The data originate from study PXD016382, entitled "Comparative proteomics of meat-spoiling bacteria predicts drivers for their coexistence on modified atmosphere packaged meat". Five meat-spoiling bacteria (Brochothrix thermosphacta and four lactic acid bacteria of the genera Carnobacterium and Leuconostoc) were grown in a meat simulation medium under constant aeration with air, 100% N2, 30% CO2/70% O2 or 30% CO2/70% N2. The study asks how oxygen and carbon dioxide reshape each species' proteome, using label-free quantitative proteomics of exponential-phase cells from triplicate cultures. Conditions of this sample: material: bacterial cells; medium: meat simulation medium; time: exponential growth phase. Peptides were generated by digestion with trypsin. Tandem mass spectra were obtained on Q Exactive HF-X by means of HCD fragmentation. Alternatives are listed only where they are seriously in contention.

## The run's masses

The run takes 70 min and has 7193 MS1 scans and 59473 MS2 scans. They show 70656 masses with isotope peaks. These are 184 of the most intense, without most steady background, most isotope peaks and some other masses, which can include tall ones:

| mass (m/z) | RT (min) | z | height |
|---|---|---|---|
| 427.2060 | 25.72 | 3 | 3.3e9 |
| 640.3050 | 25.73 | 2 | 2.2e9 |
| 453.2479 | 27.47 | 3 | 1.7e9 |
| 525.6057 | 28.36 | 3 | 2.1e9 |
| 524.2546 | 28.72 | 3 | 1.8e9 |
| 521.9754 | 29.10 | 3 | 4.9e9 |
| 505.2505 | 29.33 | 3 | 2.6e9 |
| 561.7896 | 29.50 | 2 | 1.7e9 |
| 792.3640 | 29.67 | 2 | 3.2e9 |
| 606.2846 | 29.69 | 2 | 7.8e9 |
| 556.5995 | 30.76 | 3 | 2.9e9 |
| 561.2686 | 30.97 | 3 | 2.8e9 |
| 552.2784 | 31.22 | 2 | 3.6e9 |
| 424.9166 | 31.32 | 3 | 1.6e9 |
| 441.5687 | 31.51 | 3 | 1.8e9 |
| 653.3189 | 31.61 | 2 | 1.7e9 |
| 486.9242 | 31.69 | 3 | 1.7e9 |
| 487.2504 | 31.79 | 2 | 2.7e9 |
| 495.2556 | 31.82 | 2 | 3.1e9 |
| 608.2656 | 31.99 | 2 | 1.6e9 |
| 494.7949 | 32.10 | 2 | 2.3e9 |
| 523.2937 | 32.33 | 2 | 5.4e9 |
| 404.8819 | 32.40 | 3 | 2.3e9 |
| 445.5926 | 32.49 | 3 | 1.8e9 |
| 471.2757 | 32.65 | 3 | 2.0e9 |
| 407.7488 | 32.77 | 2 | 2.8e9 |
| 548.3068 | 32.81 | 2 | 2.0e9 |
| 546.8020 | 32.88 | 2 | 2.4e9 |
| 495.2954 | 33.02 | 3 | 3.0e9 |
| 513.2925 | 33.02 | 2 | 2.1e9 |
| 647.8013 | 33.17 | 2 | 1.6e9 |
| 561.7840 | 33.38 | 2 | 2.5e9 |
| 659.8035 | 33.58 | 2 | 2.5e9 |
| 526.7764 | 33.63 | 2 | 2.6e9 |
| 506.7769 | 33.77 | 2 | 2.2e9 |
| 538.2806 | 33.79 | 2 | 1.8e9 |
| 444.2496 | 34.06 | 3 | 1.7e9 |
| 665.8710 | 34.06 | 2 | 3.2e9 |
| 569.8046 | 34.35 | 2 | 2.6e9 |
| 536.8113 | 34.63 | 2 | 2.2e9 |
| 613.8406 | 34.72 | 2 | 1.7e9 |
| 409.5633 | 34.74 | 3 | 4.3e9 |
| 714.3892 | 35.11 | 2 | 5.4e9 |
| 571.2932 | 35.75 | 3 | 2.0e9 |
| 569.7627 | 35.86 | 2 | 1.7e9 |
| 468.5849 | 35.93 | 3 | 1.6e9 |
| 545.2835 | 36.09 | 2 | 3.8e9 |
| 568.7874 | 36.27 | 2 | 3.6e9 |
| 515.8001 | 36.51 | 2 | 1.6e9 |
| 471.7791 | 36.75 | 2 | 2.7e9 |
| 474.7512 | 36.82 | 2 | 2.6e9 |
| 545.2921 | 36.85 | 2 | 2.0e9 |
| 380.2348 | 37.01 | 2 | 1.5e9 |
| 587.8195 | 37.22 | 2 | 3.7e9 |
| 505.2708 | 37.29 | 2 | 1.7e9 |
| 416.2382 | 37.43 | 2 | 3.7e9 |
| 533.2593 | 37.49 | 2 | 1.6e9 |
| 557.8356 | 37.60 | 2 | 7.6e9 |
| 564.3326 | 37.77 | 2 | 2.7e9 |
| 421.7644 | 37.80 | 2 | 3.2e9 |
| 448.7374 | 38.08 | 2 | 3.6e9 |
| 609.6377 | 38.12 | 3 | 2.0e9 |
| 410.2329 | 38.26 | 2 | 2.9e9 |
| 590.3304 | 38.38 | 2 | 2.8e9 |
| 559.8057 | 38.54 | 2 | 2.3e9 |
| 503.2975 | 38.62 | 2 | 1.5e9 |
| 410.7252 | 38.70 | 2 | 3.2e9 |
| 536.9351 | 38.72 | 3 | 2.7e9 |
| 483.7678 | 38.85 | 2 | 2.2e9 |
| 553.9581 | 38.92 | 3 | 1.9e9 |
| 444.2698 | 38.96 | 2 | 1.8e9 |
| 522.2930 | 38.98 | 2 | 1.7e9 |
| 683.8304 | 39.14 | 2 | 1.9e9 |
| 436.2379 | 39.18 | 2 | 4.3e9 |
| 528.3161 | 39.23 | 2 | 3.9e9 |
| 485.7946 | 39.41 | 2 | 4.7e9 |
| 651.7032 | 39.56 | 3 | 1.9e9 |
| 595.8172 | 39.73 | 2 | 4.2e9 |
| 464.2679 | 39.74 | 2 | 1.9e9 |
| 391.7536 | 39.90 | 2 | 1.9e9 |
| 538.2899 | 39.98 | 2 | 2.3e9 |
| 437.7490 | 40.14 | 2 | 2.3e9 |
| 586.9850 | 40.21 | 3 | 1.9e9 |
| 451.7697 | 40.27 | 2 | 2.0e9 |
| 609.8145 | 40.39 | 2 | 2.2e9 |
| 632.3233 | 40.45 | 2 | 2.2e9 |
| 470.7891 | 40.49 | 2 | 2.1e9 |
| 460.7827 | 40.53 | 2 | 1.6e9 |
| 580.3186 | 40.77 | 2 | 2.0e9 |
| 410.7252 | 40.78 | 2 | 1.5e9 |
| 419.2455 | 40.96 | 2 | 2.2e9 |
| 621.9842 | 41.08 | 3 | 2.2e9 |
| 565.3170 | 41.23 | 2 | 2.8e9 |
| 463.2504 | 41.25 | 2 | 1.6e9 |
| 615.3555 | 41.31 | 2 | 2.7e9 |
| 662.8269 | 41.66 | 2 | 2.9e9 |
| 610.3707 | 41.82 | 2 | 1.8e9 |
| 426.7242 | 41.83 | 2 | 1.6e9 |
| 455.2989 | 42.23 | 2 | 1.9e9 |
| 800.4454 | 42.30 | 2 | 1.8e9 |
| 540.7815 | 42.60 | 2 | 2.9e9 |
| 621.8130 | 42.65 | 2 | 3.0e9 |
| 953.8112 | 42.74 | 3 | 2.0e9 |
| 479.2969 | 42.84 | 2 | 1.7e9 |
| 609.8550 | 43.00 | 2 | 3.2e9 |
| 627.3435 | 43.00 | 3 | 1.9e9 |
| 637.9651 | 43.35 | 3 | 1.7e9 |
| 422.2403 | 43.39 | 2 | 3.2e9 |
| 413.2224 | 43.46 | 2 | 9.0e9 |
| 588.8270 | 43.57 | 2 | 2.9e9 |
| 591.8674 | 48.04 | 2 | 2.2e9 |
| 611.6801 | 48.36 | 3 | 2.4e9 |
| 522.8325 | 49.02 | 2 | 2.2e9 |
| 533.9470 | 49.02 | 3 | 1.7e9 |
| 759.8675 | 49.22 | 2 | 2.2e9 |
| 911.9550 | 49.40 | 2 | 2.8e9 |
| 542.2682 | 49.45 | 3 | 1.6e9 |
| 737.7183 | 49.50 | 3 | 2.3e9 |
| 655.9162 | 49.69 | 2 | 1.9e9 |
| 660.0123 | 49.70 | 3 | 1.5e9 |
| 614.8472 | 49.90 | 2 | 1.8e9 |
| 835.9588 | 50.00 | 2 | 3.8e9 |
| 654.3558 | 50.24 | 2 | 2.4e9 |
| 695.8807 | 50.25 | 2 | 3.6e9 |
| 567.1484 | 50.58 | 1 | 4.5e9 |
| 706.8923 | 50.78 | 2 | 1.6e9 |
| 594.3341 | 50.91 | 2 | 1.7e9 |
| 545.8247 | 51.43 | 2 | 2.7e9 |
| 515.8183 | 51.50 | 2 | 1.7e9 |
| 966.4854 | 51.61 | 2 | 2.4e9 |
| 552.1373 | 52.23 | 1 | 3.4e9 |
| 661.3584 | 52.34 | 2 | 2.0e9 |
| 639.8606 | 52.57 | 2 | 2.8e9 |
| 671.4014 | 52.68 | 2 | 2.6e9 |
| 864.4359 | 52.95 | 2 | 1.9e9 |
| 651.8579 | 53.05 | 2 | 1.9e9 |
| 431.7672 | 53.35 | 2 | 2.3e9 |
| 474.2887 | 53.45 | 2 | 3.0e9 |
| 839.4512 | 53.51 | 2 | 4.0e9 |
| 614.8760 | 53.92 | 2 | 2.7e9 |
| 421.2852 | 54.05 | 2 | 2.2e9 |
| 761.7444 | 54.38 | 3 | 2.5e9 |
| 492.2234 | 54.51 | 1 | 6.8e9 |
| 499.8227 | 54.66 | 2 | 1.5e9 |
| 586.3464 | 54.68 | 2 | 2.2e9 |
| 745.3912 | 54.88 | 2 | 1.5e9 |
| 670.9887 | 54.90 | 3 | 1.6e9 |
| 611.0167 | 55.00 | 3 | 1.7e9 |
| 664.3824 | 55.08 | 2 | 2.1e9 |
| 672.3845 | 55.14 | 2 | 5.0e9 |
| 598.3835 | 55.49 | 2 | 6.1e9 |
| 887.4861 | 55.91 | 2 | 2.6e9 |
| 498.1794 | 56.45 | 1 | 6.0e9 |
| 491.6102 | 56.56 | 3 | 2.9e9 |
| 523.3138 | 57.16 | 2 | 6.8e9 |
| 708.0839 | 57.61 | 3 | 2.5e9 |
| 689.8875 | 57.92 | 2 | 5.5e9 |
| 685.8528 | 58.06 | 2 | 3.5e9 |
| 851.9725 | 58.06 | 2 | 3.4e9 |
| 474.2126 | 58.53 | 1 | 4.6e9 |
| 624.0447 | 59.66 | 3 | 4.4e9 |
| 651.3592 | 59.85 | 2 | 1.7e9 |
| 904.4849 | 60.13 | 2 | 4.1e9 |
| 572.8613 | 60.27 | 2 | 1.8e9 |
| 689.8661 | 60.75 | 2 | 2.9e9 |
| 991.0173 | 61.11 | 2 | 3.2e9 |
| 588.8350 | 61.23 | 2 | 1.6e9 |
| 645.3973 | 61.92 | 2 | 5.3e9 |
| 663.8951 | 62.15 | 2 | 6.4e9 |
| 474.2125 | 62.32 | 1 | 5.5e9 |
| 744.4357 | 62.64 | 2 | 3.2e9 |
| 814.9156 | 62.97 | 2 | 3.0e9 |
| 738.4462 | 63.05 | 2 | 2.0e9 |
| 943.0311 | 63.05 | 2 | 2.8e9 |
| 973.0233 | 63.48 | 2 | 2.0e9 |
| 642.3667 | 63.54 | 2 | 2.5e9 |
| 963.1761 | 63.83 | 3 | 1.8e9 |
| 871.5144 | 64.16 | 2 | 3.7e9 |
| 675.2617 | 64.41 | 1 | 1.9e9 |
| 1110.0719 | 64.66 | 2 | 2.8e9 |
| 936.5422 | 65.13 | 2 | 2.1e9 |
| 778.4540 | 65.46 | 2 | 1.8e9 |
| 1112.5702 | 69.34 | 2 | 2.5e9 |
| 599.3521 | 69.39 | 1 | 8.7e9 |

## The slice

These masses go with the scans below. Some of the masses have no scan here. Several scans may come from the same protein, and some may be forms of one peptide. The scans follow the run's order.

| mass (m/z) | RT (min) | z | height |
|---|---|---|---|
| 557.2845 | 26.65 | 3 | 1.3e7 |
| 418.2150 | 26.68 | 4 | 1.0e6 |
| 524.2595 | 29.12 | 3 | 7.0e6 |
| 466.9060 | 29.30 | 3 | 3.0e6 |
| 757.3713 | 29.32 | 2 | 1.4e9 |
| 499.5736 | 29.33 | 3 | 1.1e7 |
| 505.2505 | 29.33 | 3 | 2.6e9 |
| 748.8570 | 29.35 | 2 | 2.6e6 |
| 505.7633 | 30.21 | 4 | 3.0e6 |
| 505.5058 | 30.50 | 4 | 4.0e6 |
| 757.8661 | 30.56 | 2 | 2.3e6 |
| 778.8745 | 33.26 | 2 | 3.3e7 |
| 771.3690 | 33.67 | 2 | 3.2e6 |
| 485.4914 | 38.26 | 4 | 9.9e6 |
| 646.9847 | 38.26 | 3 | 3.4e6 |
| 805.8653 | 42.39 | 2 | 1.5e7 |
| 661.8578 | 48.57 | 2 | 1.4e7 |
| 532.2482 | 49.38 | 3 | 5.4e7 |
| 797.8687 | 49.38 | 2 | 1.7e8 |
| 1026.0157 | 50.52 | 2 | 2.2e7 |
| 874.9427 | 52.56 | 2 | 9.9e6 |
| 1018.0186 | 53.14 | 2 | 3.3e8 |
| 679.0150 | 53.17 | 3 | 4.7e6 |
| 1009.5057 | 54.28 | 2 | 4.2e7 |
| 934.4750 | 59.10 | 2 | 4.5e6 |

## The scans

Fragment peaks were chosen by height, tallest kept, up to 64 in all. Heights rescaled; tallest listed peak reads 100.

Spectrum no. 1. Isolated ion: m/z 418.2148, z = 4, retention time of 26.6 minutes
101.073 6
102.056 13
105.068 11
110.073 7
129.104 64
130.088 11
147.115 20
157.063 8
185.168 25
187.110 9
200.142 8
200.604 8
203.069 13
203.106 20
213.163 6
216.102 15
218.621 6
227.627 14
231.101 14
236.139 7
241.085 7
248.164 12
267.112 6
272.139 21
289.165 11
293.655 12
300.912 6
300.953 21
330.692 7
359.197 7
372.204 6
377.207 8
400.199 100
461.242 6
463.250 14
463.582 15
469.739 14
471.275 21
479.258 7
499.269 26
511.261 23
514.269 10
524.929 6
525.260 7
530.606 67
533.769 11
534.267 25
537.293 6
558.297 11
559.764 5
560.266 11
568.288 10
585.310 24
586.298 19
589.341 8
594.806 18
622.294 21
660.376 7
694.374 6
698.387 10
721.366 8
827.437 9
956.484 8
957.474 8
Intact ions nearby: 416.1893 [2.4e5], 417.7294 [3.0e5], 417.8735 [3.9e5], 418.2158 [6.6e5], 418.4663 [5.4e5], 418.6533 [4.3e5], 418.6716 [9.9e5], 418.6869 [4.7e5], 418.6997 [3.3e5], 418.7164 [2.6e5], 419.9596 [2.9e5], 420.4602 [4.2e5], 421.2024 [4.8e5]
Call: RDQVSQEEIAHETK - very high, 99%
Fragment matches:
  400.199 b3
  129.104 y1-H2O
  499.269 b4
  534.267 b9-H2O²⁺
  585.310 y5
  471.275 a4
  272.139 b2
  147.115 y1
  586.298 b5
  469.739 y8-H2O²⁺
  102.056 imm. E
  248.164 y2
  293.655 b5²⁺
  533.769 y9-H2O²⁺
  130.088 y1-NH3
  698.387 y6
  568.288 b5-H2O
  514.269 y4
  827.437 y7
  377.207 y3
  956.484 y8
  200.604 b3²⁺
  359.197 y3-H2O
  110.073 imm. H
  101.073 imm. Q
  372.204 a3

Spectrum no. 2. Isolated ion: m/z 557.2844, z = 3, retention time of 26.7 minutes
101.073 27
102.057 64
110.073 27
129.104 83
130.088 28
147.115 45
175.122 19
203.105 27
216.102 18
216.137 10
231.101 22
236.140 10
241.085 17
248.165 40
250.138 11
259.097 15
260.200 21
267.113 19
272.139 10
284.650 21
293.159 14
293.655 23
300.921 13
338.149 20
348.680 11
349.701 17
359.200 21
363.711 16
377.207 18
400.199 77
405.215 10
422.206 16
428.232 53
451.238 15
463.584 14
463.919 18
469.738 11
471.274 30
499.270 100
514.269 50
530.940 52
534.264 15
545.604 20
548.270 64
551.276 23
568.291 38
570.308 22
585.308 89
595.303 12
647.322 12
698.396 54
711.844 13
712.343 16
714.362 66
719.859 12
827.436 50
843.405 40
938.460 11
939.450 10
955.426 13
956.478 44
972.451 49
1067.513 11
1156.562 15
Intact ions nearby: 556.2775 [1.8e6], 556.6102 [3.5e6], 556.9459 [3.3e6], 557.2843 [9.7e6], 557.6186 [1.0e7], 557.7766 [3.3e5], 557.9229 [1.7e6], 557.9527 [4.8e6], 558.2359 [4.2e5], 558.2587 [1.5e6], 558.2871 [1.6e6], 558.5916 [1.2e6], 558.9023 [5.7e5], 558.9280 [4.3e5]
The same neutral mass as scan 1, in a different charge state and at about the same time. The peaks in common include that scan's y1, y2, y3, y4, y5, y6, y7 and y8.
Call: RDQVSQEEIAHETK - very high, 99%
Fragment matches:
  499.270 b4
  585.308 y5
  129.104 y1-H2O
  400.199 b3
  714.362 b6
  102.057 imm. E
  698.396 y6
  514.269 y4
  827.436 y7
  972.451 b8
  147.115 y1
  956.478 y8
  248.165 y2
  843.405 b7
  568.291 b5-H2O
  471.274 a4
  130.088 y1-NH3
  110.073 imm. H
  101.073 imm. Q
  203.105 int(ET-CO)
  551.276 p-H2O³⁺
  293.655 b5²⁺
  231.101 int(ET)
  284.650 b5-H2O²⁺
  359.200 y3-H2O
  338.149 int(AHE)
  267.113 int(HE)
  216.102 int(SQ)
  377.207 y3
  349.701 y6²⁺
  241.085 int(EE-H2O)
  712.343 b12²⁺ isotope
  422.206 b7²⁺
  451.238 int(EIAH)
  259.097 int(EE)
  534.264 b9-H2O²⁺
  293.159 y5²⁺
  711.844 b12²⁺
  955.426 b8-NH3
  647.322 b11²⁺
  250.138 b4²⁺
  469.738 y8-H2O²⁺
  348.680 b6-H2O²⁺
  939.450 y8-NH3
  272.139 b2
  405.215 y7-H2O²⁺

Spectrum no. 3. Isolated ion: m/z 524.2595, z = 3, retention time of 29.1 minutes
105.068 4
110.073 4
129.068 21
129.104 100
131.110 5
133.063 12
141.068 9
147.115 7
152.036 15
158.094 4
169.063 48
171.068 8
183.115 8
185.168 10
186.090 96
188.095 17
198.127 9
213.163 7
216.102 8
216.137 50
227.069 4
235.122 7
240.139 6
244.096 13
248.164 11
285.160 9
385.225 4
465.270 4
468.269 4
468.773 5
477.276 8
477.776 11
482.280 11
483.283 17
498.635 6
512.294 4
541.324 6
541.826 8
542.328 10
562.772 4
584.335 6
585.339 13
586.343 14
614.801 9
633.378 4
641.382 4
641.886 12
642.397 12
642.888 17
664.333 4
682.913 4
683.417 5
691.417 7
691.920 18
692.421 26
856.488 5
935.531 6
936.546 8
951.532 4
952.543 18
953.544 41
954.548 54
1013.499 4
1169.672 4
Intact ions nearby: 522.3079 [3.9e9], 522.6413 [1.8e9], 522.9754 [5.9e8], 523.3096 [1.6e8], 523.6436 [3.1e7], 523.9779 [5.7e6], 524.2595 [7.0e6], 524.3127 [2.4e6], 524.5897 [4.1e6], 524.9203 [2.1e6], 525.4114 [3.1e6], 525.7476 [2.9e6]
Call: DQVSQEEIAH(cam)ETK - very low, 30%; or something unlisted - moderate, 70%
Fragment matches:
  129.104 y1-H2O
  244.096 b2
  248.164 y2
  614.801 y10²⁺
  216.102 a2
  147.115 y1
  227.069 b2-NH3
  1013.499 y8
  664.333 y11²⁺
  110.073 imm. H
  562.772 y9-NH3²⁺

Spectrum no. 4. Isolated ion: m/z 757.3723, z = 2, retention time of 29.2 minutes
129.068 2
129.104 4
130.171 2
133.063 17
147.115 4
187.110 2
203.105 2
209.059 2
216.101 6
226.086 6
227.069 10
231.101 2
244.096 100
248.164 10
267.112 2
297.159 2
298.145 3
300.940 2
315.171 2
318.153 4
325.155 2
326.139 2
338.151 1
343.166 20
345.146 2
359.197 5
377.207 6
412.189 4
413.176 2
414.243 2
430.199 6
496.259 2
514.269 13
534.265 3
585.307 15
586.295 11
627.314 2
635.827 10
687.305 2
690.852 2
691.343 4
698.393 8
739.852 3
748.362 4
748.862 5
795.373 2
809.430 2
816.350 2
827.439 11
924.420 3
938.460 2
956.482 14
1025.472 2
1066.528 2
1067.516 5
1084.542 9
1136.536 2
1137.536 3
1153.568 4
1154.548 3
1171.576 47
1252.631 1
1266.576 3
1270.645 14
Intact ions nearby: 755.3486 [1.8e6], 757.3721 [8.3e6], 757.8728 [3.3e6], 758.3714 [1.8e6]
Against scan 1, this peptide measures about 156.10 Da lighter. The peaks in common include scan 1's y1, y2, y3, y4, y5, y6, y7 and y8. Shifted by that mass: scan 1's b3 to 244.096 (b2 here), b4 to 343.166 (b3 here), b5 to 430.199 (b4 here).
Call: DQVSQEEIAHETK - very high, 99%
Fragment matches:
  244.096 b2
  1171.576 y10
  343.166 b3
  585.307 y5
  1270.645 y11
  956.482 y8
  514.269 y4
  586.295 y10²⁺
  827.439 y7
  635.827 y11²⁺
  227.069 b2-NH3
  248.164 y2
  1084.542 y9
  698.393 y6
  377.207 y3
  226.086 b2-H2O
  430.199 b4
  216.101 a2
  748.862 p-NH3²⁺
  1067.516 y9-NH3
  359.197 y3-H2O
  691.343 y12-NH3²⁺
  748.362 p-H2O²⁺
  129.104 y1-H2O
  147.115 y1
  412.189 b4-H2O
  1153.568 y10-H2O
  1154.548 y10-NH3
  1266.576 b11
  534.265 y9-NH3²⁺
  1137.536 b10
  690.852 y12-H2O²⁺
  687.305 b6
  809.430 y7-H2O
  187.110 int(VS)
  315.171 a3
  267.112 int(HE)
  1066.528 y9-H2O
  203.105 int(ET-CO)
  345.146 int(SQE)
  325.155 b3-H2O
  326.139 b3-NH3
  816.350 b7
  413.176 b4-NH3
  496.259 y4-H2O
  231.101 int(ET)
  627.314 y11-NH3²⁺
  1252.631 y11-H2O
  338.151 int(AHE)

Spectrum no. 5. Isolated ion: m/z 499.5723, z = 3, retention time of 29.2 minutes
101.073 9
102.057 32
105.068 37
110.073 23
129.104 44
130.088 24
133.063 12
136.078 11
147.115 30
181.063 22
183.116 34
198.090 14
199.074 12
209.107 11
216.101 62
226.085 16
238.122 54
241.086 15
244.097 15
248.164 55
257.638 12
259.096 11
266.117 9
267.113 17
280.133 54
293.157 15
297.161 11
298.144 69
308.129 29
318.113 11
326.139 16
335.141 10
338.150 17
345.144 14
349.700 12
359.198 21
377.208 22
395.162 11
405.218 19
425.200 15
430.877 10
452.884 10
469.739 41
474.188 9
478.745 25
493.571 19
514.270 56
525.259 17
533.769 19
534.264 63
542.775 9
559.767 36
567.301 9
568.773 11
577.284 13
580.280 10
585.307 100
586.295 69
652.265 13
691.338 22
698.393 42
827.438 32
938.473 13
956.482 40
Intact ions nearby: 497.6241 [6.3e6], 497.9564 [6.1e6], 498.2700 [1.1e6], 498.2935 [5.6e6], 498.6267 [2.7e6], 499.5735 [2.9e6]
Call: unidentified

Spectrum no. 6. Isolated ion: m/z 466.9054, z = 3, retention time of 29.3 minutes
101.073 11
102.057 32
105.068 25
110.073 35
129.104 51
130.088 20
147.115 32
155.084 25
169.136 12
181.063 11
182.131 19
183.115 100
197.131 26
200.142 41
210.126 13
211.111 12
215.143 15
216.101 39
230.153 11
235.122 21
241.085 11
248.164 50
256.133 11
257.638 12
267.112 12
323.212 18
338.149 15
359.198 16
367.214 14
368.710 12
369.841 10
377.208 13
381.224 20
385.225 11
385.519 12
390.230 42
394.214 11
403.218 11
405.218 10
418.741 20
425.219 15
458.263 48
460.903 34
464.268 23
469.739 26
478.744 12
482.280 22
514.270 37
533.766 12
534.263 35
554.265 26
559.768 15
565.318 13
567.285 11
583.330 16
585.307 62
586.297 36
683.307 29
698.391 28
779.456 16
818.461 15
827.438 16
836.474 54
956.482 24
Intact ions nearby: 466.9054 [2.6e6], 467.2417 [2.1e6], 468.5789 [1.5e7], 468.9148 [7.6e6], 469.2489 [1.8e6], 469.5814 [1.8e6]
Relative to scan 4, the neutral mass is about 115.04 Da lighter. The two peak together, so the shorter may have broken off the longer in the ion source. Recurring here: scan 4's y2, y3, y4, y5, y6, y7, y8 and y10²⁺.
Call: QVSQEEIAHETK - very high, 99%
Fragment matches:
  585.307 y5
  129.104 y1-H2O
  248.164 y2
  200.142 a2
  216.101 int(SQ)
  514.270 y4
  586.297 y10²⁺
  534.263 y9-NH3²⁺
  110.073 imm. H
  460.903 p-H2O³⁺
  147.115 y1
  102.057 imm. E
  683.307 b6-H2O
  698.391 y6
  469.739 y8-H2O²⁺
  554.265 b5-H2O
  956.482 y8
  130.088 y1-NH3
  359.198 y3-H2O
  827.438 y7
  425.219 b4-H2O
  338.149 int(AHE)
  377.208 y3
  210.126 b2-H2O
  211.111 b2-NH3
  478.744 y8²⁺
  257.638 y4²⁺
  267.112 int(HE)
  533.766 y9-H2O²⁺
  101.073 a1
  230.153 y2-H2O
  405.218 y7-H2O²⁺

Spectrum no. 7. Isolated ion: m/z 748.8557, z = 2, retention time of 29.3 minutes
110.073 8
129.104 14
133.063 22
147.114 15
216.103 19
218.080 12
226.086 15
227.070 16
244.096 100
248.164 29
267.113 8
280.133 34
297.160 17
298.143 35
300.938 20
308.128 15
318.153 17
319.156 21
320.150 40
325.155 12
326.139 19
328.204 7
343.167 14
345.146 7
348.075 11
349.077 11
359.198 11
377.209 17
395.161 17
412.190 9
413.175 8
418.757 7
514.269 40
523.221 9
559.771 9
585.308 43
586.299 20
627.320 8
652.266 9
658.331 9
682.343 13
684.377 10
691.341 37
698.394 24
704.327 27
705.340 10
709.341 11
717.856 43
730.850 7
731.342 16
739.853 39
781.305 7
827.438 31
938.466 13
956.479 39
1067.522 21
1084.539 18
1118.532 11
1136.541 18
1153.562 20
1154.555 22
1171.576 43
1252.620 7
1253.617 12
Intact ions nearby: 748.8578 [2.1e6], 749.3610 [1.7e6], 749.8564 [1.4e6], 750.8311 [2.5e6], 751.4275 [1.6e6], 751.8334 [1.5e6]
Call: unassigned

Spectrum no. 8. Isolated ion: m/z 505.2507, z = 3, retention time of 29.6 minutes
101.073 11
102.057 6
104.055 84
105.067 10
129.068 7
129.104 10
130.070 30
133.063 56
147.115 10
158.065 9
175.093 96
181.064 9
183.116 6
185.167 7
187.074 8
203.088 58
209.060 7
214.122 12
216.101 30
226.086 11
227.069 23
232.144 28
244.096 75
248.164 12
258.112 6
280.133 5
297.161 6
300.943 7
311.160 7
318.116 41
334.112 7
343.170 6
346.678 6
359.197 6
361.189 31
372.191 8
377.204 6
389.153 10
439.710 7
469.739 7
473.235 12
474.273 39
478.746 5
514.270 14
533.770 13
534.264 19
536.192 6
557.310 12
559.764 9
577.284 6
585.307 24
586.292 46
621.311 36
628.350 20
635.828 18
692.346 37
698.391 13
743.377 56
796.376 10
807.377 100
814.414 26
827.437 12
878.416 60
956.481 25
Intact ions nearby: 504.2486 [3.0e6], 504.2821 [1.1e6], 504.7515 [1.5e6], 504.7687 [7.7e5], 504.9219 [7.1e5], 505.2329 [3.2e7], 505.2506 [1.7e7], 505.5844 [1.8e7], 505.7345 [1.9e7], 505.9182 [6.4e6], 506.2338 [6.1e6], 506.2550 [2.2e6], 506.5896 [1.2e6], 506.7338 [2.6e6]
The same neutral mass as scan 4, at another charge and at about the same time. The peaks in common include scan 4's y2, y4, y5, y6, y7, y8, y10²⁺ and y11²⁺.
Call: DQVSQEEIAHETK - very high, 99%
Fragment matches:
  244.096 b2
  586.292 y10²⁺
  216.101 a2
  956.481 y8
  585.307 y5
  227.069 b2-NH3
  534.264 y9-NH3²⁺
  635.828 y11²⁺
  514.270 y4
  698.391 y6
  533.770 y9-H2O²⁺
  248.164 y2
  827.437 y7
  101.073 imm. Q
  226.086 b2-H2O
  147.115 y1
  129.104 y1-H2O
  469.739 y8-H2O²⁺
  359.197 y3-H2O
  577.284 y10-H2O²⁺
  102.057 imm. E
  343.170 b3
  478.746 y8²⁺
Further peaks fit a co-eluting peptide: MADAM(ox)IEGR, 2+, precursor 505.23. Ions: b2 203.088, y2 232.144, b3 318.116, y3 361.189, b4 389.153, y4 474.273, b5 536.192, y5 621.311, y6 692.346, y7 807.377, y8 878.416

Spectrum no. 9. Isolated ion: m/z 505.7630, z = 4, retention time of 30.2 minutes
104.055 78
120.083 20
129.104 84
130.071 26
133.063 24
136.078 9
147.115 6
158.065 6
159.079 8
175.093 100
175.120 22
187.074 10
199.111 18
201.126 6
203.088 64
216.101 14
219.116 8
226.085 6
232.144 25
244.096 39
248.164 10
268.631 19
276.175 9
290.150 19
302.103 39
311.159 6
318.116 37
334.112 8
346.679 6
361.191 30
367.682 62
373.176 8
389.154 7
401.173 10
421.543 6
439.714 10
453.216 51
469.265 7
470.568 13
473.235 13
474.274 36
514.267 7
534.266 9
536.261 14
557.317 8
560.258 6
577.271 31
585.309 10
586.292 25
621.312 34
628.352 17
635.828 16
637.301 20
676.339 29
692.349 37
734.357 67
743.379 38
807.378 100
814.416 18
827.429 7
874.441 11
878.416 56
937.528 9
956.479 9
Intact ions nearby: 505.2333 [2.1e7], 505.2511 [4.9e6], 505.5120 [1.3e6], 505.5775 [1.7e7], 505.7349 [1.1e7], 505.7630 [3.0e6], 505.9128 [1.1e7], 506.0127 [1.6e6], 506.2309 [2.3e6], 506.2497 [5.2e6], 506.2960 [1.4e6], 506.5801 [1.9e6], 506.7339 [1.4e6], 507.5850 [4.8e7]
Call: YVSRDQVSQEEIAHETK picked at isotope +1 - moderate, 80%; or something unlisted - very low, 20%
Fragment matches:
  129.104 y1-H2O
  621.312 b5
  586.292 y10²⁺
  635.828 y11²⁺
  585.309 y5
  248.164 y2
  956.479 y8
  136.078 imm. Y
  534.266 y9-NH3²⁺
  514.267 y4
  827.429 y7
  311.159 b5²⁺
  147.115 y1

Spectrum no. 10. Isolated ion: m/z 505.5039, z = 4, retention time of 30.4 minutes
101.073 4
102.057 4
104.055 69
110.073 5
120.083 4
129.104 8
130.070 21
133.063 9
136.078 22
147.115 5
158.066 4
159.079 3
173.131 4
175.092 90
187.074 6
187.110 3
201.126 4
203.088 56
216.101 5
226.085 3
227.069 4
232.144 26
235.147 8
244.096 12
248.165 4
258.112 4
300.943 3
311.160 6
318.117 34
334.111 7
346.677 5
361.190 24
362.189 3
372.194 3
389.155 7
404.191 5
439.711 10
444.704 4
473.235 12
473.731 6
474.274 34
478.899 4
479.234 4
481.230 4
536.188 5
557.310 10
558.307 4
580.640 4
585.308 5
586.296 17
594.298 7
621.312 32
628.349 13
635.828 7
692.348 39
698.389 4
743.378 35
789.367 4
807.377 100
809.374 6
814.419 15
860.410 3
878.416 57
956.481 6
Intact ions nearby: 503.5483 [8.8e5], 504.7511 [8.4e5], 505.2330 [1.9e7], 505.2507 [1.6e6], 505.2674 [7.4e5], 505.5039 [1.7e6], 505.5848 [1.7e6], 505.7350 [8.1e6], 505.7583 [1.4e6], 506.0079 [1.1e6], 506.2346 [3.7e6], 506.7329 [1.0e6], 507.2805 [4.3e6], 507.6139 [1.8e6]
Compared with scan 2, the neutral mass is about 349.16 Da heavier. Shared peaks include scan 2's y1, y2, y5, y6 and y8.
Call: YVSRDQVSQEEIAHETK - high, 85%; or something unlisted - very low, 15%
Fragment matches:
  621.312 b5
  136.078 imm. Y
  586.296 y15³⁺
  235.147 a2
  129.104 y1-H2O
  635.828 y11²⁺
  956.481 y8
  311.160 b5²⁺
  585.308 y5
  110.073 imm. H
  147.115 y1
  698.389 y6
  248.165 y2
  101.073 imm. Q
  102.057 imm. E
  362.189 y9³⁺
Further peaks fit a co-eluting peptide: MADAM(ox)IEGR, 2+, precursor 505.23. Ions: b2 203.088, y2 232.144, b3 318.117, y3 361.190, b4 389.155, y4 474.274, b5 536.188, y6 692.348, y7 807.377, y8 878.416

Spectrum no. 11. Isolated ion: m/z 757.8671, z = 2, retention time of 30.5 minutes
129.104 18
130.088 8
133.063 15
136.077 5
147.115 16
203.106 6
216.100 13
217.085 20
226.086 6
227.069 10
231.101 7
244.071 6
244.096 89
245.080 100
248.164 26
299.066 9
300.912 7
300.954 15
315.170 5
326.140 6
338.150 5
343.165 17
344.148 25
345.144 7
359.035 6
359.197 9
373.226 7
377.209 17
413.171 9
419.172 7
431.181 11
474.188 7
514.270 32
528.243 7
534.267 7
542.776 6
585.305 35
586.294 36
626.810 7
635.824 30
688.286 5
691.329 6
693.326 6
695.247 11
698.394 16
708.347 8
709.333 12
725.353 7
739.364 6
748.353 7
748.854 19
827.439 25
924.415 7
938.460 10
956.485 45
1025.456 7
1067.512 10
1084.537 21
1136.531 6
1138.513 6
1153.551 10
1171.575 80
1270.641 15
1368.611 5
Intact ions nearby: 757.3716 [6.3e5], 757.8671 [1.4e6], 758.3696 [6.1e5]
Relative to scan 8, this peptide measures about 0.99 Da heavier. Recurring here: that scan's y2, y4, y5, y6, y7, y8, y10²⁺ and y11²⁺. Moved by the same mass: that scan's b2 to 245.080.
Call: DQ(deam)VSQEEIAHETK - high, 95%
Fragment matches:
  245.080 b2
  1171.575 y10
  956.485 y8
  586.294 y10²⁺
  585.305 y5
  514.270 y4
  635.824 y11²⁺
  248.164 y2
  827.439 y7
  344.148 b3
  1084.537 y9
  217.085 a2
  748.854 p-H2O²⁺
  129.104 y1-H2O
  377.209 y3
  698.394 y6
  147.115 y1
  1270.641 y11
  216.100 int(SQ)
  431.181 b4
  227.069 b2-H2O
  1067.512 y9-NH3
  938.460 y8-H2O
  1153.551 y10-H2O
  413.171 b4-H2O
  359.197 y3-H2O
  130.088 y1-NH3
  345.144 int(SQE)
  474.188 int(SQEE)
  534.267 y9-NH3²⁺
  231.101 int(ET)
  626.810 y11-H2O²⁺
  1138.513 b10
  542.776 y9²⁺
  203.106 int(ET-CO)
  326.140 b3-H2O
  688.286 b6
  315.170 int(VSQ)
  338.150 int(AHE)
  1368.611 b12

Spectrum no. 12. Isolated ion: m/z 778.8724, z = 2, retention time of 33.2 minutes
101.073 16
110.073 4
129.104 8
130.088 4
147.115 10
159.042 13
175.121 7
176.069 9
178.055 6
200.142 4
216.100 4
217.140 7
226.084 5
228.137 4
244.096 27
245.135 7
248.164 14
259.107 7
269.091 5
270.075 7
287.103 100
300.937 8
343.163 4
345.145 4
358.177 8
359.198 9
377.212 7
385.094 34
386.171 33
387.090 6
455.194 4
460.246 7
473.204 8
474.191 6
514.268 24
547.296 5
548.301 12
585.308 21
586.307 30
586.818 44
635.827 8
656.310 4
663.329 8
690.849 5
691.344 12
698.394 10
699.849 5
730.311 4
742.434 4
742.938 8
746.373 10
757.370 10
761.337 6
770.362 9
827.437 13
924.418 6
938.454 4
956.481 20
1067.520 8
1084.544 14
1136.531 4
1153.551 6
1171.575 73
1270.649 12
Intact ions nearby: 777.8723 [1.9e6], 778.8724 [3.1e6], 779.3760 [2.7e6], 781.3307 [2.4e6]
Compared with scan 8, this peptide measures about 43.00 Da heavier. The peaks in common include scan 8's y1, y2, y4, y5, y6, y7, y8 and y11²⁺. Shifted by that mass: scan 8's b2 to 287.103, b3 to 386.171.
Call: (carb)-DQVSQEEIAHETK - high, 85%; or something unlisted - very low, 15%
Fragment matches:
  287.103 b2
  1171.575 y10
  386.171 b3
  514.268 y4
  585.308 y5
  956.481 y8
  101.073 imm. Q
  1084.544 y9
  248.164 y2
  827.437 y7
  159.042 b1
  1270.649 y11
  691.344 y12-NH3²⁺
  147.115 y1
  698.394 y6
  770.362 p-NH3²⁺
  359.198 y3-H2O
  1067.520 y9-NH3
  358.177 a3
  473.204 b4
  129.104 y1-H2O
  635.827 y11²⁺
  377.212 y3
  270.075 b2-NH3
  259.107 a2
  474.191 int(SQEE)
  690.849 y12-H2O²⁺
  269.091 b2-H2O
  130.088 y1-NH3
  345.145 int(SQE)
  455.194 b4-H2O
  200.142 int(QV-CO)
  730.311 b6
  228.137 int(QV)
  110.073 imm. H
  216.100 int(SQ)

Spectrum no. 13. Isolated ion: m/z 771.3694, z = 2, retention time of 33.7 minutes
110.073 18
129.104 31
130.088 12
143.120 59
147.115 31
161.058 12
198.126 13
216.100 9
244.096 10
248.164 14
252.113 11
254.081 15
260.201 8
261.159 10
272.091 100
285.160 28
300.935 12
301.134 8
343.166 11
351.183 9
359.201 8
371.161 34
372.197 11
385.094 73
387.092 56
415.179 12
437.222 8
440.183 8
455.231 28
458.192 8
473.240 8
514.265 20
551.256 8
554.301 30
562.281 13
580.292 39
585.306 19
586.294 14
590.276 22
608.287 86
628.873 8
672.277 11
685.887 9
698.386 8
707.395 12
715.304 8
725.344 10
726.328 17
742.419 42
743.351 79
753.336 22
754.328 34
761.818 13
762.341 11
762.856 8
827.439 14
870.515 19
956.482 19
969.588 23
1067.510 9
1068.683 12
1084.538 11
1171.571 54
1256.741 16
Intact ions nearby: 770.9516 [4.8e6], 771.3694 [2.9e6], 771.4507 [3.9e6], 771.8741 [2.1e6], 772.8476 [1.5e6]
Relative to scan 8, the neutral mass is about 27.99 Da heavier. The peaks in common include that scan's y1, y2, y4, y5, y6, y7, y8 and y10²⁺. Moved by the same mass: scan 8's b2 to 272.091, b3 to 371.161.
Call: (fo)-DQVSQEEIAHETK - moderate, 80%; or something unlisted - very low, 20%
Fragment matches:
  272.091 b2
  1171.571 y10
  371.161 b3
  129.104 y1-H2O
  147.115 y1
  514.265 y4
  956.482 y8
  585.306 y5
  110.073 imm. H
  254.081 b2-H2O
  248.164 y2
  827.439 y7
  586.294 y10²⁺
  130.088 y1-NH3
  343.166 a3
  1084.538 y9
  244.096 a2
  1067.510 y9-NH3
  715.304 b6
  762.856 p-NH3²⁺
  458.192 b4
  698.386 y6
  440.183 b4-H2O
  359.201 y3-H2O

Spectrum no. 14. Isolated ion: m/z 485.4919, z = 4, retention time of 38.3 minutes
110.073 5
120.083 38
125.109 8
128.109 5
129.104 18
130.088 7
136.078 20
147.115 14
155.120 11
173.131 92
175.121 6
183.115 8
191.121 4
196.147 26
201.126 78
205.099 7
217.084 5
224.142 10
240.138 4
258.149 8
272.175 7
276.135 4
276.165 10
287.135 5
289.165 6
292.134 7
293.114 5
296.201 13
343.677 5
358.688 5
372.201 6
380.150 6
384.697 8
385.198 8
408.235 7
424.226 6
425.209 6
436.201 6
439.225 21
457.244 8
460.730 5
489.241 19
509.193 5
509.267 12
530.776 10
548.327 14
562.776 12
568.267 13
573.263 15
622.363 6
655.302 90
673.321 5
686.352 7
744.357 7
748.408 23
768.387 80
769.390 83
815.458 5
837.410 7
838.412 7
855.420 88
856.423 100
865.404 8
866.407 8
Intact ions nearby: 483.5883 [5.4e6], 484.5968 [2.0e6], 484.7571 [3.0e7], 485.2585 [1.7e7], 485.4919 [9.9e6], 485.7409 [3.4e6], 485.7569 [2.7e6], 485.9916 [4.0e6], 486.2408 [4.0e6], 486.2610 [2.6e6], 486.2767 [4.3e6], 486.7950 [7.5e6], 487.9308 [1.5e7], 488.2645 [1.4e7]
Call: VTKDDNAAFGAYLHM(ox)GGR - very high, 99%
Fragment matches:
  173.131 a2
  201.126 b2
  120.083 imm. F
  136.078 imm. Y
  489.241 y9²⁺
  573.263 y5
  562.776 y10²⁺
  509.267 y5-CH4SO
  530.776 y10-CH4SO²⁺
  183.115 b2-H2O
  457.244 y9-CH4SO²⁺
  744.357 b7
  292.134 int(GAY)
  686.352 y6
  425.209 y7²⁺
  289.165 y3
  175.121 y1
  372.201 y4-CH4SO
  436.201 y4
  673.321 b6
  287.135 y5²⁺
  110.073 imm. H
  460.730 y8²⁺
  343.677 y6²⁺

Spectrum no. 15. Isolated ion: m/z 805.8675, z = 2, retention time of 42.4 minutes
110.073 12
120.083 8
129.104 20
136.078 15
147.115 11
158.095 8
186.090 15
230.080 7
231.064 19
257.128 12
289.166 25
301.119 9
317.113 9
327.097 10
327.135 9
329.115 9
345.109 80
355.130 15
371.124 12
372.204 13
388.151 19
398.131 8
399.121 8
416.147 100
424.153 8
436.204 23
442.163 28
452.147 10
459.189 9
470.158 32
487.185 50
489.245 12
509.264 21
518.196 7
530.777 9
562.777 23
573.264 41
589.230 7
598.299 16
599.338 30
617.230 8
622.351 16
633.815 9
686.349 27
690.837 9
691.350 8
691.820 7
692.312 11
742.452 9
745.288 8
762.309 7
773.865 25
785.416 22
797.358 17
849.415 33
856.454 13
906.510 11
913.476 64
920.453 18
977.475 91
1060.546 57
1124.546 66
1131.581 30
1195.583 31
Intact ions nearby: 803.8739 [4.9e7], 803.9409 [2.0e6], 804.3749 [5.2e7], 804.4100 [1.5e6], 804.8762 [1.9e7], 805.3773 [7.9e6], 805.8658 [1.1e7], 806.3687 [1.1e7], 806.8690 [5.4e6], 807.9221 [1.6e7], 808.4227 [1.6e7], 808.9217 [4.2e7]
Against scan 14, this peptide measures about 328.22 Da lighter. Shared peaks include scan 14's y3, y4, y5, y6, y9²⁺ and y10²⁺. Shifted by that mass: that scan's b6 to 345.109 (b3 here), b7 to 416.147 (b4 here).
Call: DDNAAFGAYLHM(ox)GGR - very high, 99%
Fragment matches:
  416.147 b4
  977.475 y9
  345.109 b3
  1124.546 y10
  913.476 y9-CH4SO
  1060.546 y10-CH4SO
  487.185 b5
  573.264 y5
  849.415 y7
  470.158 b5-NH3
  1195.583 y11
  1131.581 y11-CH4SO
  686.349 y6
  773.865 p-CH4SO²⁺
  289.166 y3
  436.204 y4
  562.777 y10²⁺
  785.416 y7-CH4SO
  509.264 y5-CH4SO
  388.151 a4
  231.064 b2
  920.453 y8
  797.358 p-NH3²⁺
  598.299 y11²⁺
  622.351 y6-CH4SO
  186.090 int(NA)
  136.078 imm. Y
  856.454 y8-CH4SO
  372.204 y4-CH4SO
  257.128 int(NAA)
  489.245 y9²⁺
  110.073 imm. H
  327.097 b3-H2O
  690.837 y13²⁺
  317.113 a3
  530.777 y10-CH4SO²⁺
  301.119 int(DNA)
  633.815 y12²⁺
  459.189 a5
  399.121 b4-NH3
  120.083 imm. F
  617.230 b6-NH3
  158.095 y1-NH3
  745.288 b8-NH3
  230.080 int(DN)
  762.309 b8

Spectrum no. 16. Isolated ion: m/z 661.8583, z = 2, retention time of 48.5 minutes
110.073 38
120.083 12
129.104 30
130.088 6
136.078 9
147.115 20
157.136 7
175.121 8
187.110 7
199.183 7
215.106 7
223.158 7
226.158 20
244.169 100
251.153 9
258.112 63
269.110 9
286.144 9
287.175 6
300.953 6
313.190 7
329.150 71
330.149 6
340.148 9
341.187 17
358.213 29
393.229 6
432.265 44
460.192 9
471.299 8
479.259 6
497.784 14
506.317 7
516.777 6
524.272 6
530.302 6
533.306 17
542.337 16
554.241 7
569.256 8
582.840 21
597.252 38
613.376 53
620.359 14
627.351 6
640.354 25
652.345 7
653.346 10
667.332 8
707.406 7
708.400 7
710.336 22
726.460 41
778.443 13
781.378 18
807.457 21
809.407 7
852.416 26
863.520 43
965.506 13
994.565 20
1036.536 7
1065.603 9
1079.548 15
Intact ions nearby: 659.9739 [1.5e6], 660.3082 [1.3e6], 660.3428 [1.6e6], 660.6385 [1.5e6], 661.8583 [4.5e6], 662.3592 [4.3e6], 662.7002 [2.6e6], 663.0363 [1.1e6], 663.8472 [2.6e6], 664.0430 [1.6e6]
Call: (carb)-DVAMHIAAINPK - high, 85%; or something unlisted - very low, 15%
Fragment matches:
  244.169 y2
  329.150 b3
  258.112 b2
  613.376 y6
  432.265 y8²⁺
  863.520 y8
  726.460 y7
  110.073 imm. H
  597.252 b5
  129.104 y1-H2O
  358.213 y3
  852.416 b8
  710.336 b6
  582.840 y11²⁺
  147.115 y1
  226.158 y2-H2O
  994.565 y9
  781.378 b7
  341.187 y3-NH3
  533.306 y10²⁺
  542.337 y5
  1079.548 b10
  497.784 y9²⁺
  965.506 b9
  653.346 p-NH3²⁺
  251.153 int(HI)
  340.148 int(AMH)
  460.192 b4
  269.110 int(MH)
  1065.603 y10
  569.256 a5
  471.299 y4
  223.158 int(HI-CO)
  393.229 int(HIAA)
  130.088 y1-NH3

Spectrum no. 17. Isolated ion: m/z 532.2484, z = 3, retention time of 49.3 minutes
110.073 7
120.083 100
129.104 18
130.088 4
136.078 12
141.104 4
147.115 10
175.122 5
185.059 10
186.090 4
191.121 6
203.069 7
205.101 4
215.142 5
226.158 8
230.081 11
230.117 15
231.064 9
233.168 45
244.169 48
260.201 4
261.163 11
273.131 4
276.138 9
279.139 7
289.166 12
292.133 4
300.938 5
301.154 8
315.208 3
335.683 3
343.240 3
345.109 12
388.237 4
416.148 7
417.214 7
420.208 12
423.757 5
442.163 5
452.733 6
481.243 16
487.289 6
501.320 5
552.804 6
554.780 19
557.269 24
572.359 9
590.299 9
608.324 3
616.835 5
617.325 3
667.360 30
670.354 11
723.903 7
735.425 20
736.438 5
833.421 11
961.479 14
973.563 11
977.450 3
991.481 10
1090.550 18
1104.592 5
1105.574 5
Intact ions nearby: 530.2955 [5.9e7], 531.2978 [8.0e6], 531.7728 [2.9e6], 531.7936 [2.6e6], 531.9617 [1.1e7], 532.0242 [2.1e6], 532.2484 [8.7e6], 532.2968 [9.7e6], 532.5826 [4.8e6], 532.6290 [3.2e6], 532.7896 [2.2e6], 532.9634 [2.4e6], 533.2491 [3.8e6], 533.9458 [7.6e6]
Against scan 15, the neutral mass is about 16.00 Da lighter. Shared peaks include scan 15's b2, b3, b4 and y3. Shifted by that mass: that scan's y4 to 420.208, y5 to 557.269, y6 to 670.354, y7 to 833.421, y9 to 961.479.
Call: DDNAAFGAYLHMGGR - very high, 99%
Fragment matches:
  120.083 imm. F
  557.269 y5
  554.780 y10²⁺
  481.243 y9²⁺
  961.479 y9
  136.078 imm. Y
  420.208 y4
  289.166 y3
  345.109 b3
  670.354 y6
  230.081 int(DN)
  833.421 y7
  276.138 int(AFG)
  231.064 b2
  590.299 y11²⁺
  203.069 a2
  110.073 imm. H
  416.148 b4
  279.139 y5²⁺
  417.214 y7²⁺
  452.733 y8²⁺
  175.122 y1
  186.090 int(NA)
  292.133 int(GAY)
  205.101 int(FG)
  335.683 y6²⁺

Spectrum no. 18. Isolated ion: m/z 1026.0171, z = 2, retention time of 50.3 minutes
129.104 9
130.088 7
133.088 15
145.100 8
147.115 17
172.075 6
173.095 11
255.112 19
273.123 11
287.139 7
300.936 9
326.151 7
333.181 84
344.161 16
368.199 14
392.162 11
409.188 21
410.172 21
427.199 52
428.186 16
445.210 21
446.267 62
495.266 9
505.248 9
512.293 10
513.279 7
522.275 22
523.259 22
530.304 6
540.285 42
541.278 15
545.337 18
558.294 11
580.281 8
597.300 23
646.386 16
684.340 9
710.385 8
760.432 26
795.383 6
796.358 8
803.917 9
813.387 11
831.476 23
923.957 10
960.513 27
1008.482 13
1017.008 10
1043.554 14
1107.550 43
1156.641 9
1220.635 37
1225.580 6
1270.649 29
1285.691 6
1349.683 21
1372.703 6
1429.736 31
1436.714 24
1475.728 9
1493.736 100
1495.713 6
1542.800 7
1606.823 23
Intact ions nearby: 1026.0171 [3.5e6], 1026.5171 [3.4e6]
Call: TANGTIGSEIM(ox)EANTVIGEK - very high, 99%
Fragment matches:
  1493.736 y14
  333.181 y3
  446.267 y4
  427.199 b5-H2O
  1107.550 y10
  540.285 b6-H2O
  1220.635 y11
  1429.736 y14-CH4SO
  960.513 y9
  760.432 y7
  1436.714 y13
  831.476 y8
  1606.823 y15
  1349.683 y12
  445.210 b5
  255.112 int(NGT-H2O)
  545.337 y5
  147.115 y1
  428.186 b5-NH3
  646.386 y6
  344.161 b4
  1043.554 y10-CH4SO
  173.095 b2
  813.387 b9-H2O
  558.294 b6
  273.123 int(NGT)
  1017.008 p-H2O²⁺
  1156.641 y11-CH4SO
  803.917 y15²⁺
  129.104 y1-H2O
  684.340 b8-H2O
  1475.728 y14-H2O
  145.100 a2
  130.088 y1-NH3
  287.139 b3
  326.151 b4-H2O
  530.304 a6
  172.075 int(NG)

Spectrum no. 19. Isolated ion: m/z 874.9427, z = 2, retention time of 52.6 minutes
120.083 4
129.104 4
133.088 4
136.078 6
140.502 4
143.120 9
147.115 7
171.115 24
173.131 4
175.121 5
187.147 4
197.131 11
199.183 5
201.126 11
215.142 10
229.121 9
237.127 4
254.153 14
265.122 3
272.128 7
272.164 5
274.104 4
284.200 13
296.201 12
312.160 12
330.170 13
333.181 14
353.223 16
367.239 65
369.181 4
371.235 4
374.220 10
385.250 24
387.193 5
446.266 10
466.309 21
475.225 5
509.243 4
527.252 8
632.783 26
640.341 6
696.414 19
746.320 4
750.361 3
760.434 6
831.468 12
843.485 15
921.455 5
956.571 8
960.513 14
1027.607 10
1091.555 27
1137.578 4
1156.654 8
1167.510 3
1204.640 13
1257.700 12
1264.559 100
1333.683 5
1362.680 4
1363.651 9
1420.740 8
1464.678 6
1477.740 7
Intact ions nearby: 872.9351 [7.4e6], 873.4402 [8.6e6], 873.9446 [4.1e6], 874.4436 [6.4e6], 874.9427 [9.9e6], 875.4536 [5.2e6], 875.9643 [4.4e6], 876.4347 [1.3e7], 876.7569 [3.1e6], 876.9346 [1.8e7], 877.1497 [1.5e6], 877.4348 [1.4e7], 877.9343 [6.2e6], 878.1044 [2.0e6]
Relative to scan 18, this peptide measures about 302.15 Da lighter. Shared peaks include that scan's y1, y3, y4, y7, y8 and y9.
Call: GTIGSEIMEANTVIGEK - high, 90%
Fragment matches:
  1091.555 y10
  254.153 b3-H2O
  960.513 y9
  333.181 y3
  1204.640 y11
  330.170 int(SEI)
  831.468 y8
  312.160 int(SEI-H2O)
  446.266 y4
  527.252 b6-H2O
  147.115 y1
  1477.740 y14
  760.434 y7
  640.341 b7-H2O
  1333.683 y12
  387.193 int(IGSE)
  272.164 b3
  371.235 int(TVIG)
  129.104 y1-H2O

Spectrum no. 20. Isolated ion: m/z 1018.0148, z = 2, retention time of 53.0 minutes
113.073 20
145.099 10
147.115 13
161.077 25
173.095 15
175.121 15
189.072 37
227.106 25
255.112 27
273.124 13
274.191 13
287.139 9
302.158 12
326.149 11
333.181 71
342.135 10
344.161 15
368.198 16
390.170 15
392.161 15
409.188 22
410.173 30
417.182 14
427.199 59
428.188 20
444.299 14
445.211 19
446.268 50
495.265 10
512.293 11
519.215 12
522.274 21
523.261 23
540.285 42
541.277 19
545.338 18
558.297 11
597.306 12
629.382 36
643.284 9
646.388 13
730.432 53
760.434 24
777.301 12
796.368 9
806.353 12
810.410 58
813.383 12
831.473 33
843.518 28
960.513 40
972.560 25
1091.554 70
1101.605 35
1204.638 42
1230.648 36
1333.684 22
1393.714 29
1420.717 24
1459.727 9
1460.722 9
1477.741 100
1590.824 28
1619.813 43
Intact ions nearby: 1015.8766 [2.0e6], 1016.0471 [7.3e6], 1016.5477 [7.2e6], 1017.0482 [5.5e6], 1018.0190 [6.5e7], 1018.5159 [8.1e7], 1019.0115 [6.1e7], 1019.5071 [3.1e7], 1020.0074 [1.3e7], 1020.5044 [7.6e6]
Relative to scan 18, this peptide measures about 16.00 Da lighter. Shared peaks include scan 18's y1, y3, y4, y5, y6, y7, y8 and y9. Shifted by that mass: that scan's y10 to 1091.554, y11 to 1204.638, y12 to 1333.684, y13 to 1420.717, y14 to 1477.741.
Call: TANGTIGSEIMEANTVIGEK - very high, 99%
Fragment matches:
  1477.741 y14
  333.181 y3
  1091.554 y10
  427.199 b5-H2O
  446.268 y4
  540.285 b6-H2O
  1204.638 y11
  960.513 y9
  831.473 y8
  1590.824 y15
  255.112 int(NGT-H2O)
  1420.717 y13
  760.434 y7
  1333.684 y12
  428.188 b5-NH3
  445.211 b5
  545.338 y5
  173.095 b2
  344.161 b4
  147.115 y1
  646.388 y6
  273.124 int(NGT)
  813.383 b9-H2O
  597.306 b7-H2O
  558.297 b6
  326.149 b4-H2O
  145.099 a2
  1460.722 y14-NH3
  1459.727 y14-H2O
  287.139 b3

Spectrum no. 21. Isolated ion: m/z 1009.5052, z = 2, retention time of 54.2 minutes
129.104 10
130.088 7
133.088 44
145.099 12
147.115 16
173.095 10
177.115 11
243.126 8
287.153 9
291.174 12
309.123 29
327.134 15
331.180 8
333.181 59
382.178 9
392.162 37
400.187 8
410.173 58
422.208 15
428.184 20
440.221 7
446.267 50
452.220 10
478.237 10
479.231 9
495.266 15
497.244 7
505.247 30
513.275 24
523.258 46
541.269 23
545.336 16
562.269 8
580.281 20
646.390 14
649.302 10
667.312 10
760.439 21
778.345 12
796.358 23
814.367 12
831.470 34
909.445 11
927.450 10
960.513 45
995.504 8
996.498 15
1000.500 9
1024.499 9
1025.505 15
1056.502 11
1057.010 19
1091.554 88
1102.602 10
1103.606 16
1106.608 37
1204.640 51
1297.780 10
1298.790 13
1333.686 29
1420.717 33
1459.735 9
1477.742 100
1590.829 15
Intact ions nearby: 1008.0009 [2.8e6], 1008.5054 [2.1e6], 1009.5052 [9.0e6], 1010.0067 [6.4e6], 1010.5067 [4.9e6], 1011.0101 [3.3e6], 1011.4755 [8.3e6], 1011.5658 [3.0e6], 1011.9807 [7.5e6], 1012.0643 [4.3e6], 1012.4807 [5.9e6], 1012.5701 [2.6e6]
Against scan 20, this peptide measures about 17.02 Da lighter. Shared peaks include scan 20's y8, y9, y10, y11, y12, y13, y14 and y15. Moved by the same mass: that scan's b4 to 327.134, b5 to 428.184, b6 to 541.269.
Call: TAN(-nh3)GTIGSEIMEANTVIGEK - moderate, 75%; or something unlisted - very low, 25%
Fragment matches:
  1477.742 y14
  1091.554 y10
  333.181 y3
  410.173 b5-H2O
  1204.640 y11
  446.267 y4
  523.258 b6-H2O
  960.513 y9
  831.470 y8
  1420.717 y13
  309.123 b4-H2O
  1333.686 y12
  513.275 a6
  541.269 b6
  796.358 b9-H2O
  428.184 b5
  580.281 b7-H2O
  147.115 y1
  545.336 y5
  1590.829 y15
  327.134 b4
  646.390 y6
  814.367 b9
  145.099 a2
  909.445 b10-H2O
  173.095 b2
  667.312 b8-H2O
  129.104 y1-H2O
  927.450 b10
  1000.500 p-H2O²⁺
  1459.735 y14-H2O
  400.187 a5
  130.088 y1-NH3

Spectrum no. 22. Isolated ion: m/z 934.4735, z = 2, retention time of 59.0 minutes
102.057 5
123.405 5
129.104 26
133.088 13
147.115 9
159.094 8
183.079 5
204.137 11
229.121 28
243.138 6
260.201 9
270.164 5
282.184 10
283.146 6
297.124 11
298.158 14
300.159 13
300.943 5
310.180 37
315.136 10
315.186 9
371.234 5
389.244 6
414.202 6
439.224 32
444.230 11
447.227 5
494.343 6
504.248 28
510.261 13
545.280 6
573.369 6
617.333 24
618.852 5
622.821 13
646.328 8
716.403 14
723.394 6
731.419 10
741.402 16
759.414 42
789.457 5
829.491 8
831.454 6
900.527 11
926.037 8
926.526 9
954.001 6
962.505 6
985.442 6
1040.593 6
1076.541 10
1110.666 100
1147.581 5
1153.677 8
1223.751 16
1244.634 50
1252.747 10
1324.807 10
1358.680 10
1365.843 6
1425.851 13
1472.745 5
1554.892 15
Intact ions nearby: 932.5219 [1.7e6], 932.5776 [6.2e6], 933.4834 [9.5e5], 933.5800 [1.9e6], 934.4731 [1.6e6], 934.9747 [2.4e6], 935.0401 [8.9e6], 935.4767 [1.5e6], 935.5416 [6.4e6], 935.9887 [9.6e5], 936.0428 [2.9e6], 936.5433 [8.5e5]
Call: (pyro)-QVVEANPANMEEALEIK - very high, 99%
Fragment matches:
  1244.634 y11
  310.180 b3
  439.224 b4
  129.104 y1-H2O
  510.261 b5
  300.159 int(VEA)
  622.821 y11²⁺
  297.124 int(EAN-H2O)
  282.184 a3
  1076.541 y9
  1358.680 y12
  315.136 int(EAN)
  147.115 y1
  260.201 y2
  962.505 y8
  573.369 y5
  831.454 y7
  389.244 y3
  283.146 int(ANP)
  414.202 int(VEAN)
  371.234 y3-H2O
  1147.581 y10
  102.057 imm. E
Further peaks fit a co-eluting peptide: KWETTLPIALVIGNEGK, 2+, precursor 935.04. Ions: y2 204.137, b2 315.186, b3 444.230, y4 447.227, y5 504.248, b4 545.280, y6 617.333, b5 646.328, y7 716.403, b6 759.414, y8 829.491, y9 900.527, b9 1040.593, y11 1110.666, b10 1153.677, y12 1223.751, b11 1252.747, y13 1324.807, y14 1425.851, y15 1554.892

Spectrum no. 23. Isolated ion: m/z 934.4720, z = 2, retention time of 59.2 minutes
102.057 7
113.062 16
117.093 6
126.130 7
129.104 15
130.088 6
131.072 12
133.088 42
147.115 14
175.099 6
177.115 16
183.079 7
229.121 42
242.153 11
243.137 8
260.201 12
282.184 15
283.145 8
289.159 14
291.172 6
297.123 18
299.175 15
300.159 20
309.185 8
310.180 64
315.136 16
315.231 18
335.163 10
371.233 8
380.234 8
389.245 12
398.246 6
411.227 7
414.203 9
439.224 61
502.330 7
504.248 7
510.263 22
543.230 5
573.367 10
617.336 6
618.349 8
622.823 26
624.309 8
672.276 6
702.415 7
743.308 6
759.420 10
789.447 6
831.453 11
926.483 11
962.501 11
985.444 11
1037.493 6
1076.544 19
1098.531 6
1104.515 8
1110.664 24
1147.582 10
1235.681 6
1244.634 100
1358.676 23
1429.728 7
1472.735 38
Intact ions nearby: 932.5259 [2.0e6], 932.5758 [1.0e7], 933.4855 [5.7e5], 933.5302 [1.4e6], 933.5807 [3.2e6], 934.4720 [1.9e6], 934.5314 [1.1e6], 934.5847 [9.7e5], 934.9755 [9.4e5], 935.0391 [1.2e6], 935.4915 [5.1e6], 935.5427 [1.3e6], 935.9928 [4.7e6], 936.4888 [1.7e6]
The same precursor as scan 22 and at about the same time. Shared peaks include that scan's y5, y7, y8, y9, y10, y11, y11²⁺ and y12.
Call: (pyro)-QVVEANPANMEEALEIK - very high, 99%
Fragment matches:
  1244.634 y11
  310.180 b3
  439.224 b4
  229.121 int(VE)
  622.823 y11²⁺
  1358.676 y12
  510.263 b5
  300.159 int(VEA)
  1076.544 y9
  297.123 int(EAN-H2O)
  315.136 int(EAN)
  282.184 a3
  129.104 y1-H2O
  147.115 y1
  389.245 y3
  260.201 y2
  831.453 y7
  962.501 y8
  573.367 y5
  1147.582 y10
  414.203 int(VEAN)
  243.137 int(LE)
  283.145 int(ANP)
  624.309 b6
  371.233 y3-H2O
  502.330 y4
  102.057 imm. E
  411.227 a4
  1429.728 y13
  702.415 y6
  1037.493 b10
  672.276 int(PANMEE)
  130.088 y1-NH3
  543.230 int(PANME)

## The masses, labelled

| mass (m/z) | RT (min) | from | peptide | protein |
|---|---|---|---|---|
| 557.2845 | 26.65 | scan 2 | RDQVSQEEIAHETK | tsf |
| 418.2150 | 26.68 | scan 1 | RDQVSQEEIAHETK | tsf |
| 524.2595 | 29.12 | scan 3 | DQVSQEEIAH(cam)ETK (only a guess) | tsf, if the peptide is right |
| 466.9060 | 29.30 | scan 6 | QVSQEEIAHETK | tsf |
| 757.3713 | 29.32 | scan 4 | DQVSQEEIAHETK | tsf |
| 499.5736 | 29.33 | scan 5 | unknown | - |
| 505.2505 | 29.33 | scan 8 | DQVSQEEIAHETK | tsf |
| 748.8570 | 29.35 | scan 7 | unknown | - |
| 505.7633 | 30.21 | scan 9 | YVSRDQVSQEEIAHETK picked at isotope +1 (uncertain) | tsf, if the peptide is right |
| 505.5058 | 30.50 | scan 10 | YVSRDQVSQEEIAHETK | tsf |
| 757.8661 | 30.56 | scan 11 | DQ(deam)VSQEEIAHETK | tsf |
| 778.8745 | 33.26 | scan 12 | (carb)-DQVSQEEIAHETK | tsf |
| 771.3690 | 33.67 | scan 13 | (fo)-DQVSQEEIAHETK (uncertain) | tsf, if the peptide is right |
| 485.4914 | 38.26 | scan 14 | VTKDDNAAFGAYLHM(ox)GGR | tsf |
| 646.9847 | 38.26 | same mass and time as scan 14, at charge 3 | VTKDDNAAFGAYLHM(ox)GGR | tsf |
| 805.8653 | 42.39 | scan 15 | DDNAAFGAYLHM(ox)GGR | tsf |
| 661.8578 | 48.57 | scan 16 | (carb)-DVAMHIAAINPK | tsf |
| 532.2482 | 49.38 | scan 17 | DDNAAFGAYLHMGGR | tsf |
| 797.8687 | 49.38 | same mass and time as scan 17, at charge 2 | DDNAAFGAYLHMGGR | tsf |
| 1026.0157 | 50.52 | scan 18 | TANGTIGSEIM(ox)EANTVIGEK | tsf |
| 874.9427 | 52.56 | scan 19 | GTIGSEIMEANTVIGEK | tsf |
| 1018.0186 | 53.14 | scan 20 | TANGTIGSEIMEANTVIGEK | tsf |
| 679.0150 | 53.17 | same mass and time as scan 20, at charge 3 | TANGTIGSEIMEANTVIGEK | tsf |
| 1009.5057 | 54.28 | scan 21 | TAN(-nh3)GTIGSEIMEANTVIGEK (uncertain) | tsf, if the peptide is right |
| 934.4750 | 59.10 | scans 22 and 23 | (pyro)-QVVEANPANMEEALEIK | tsf |

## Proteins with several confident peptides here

- Scans 1, 2, 4, 6, 8, 10, 11, 12, 14, 15, 16, 17, 18, 19, 20, 22 and 23: 10 peptides of Elongation factor Ts (tsf, A0A2R8A0E4). These scans cover residues 99-135, 144-161 and 179-207 of its 293 residues. Scans 3, 9, 13 and 21 may belong here too.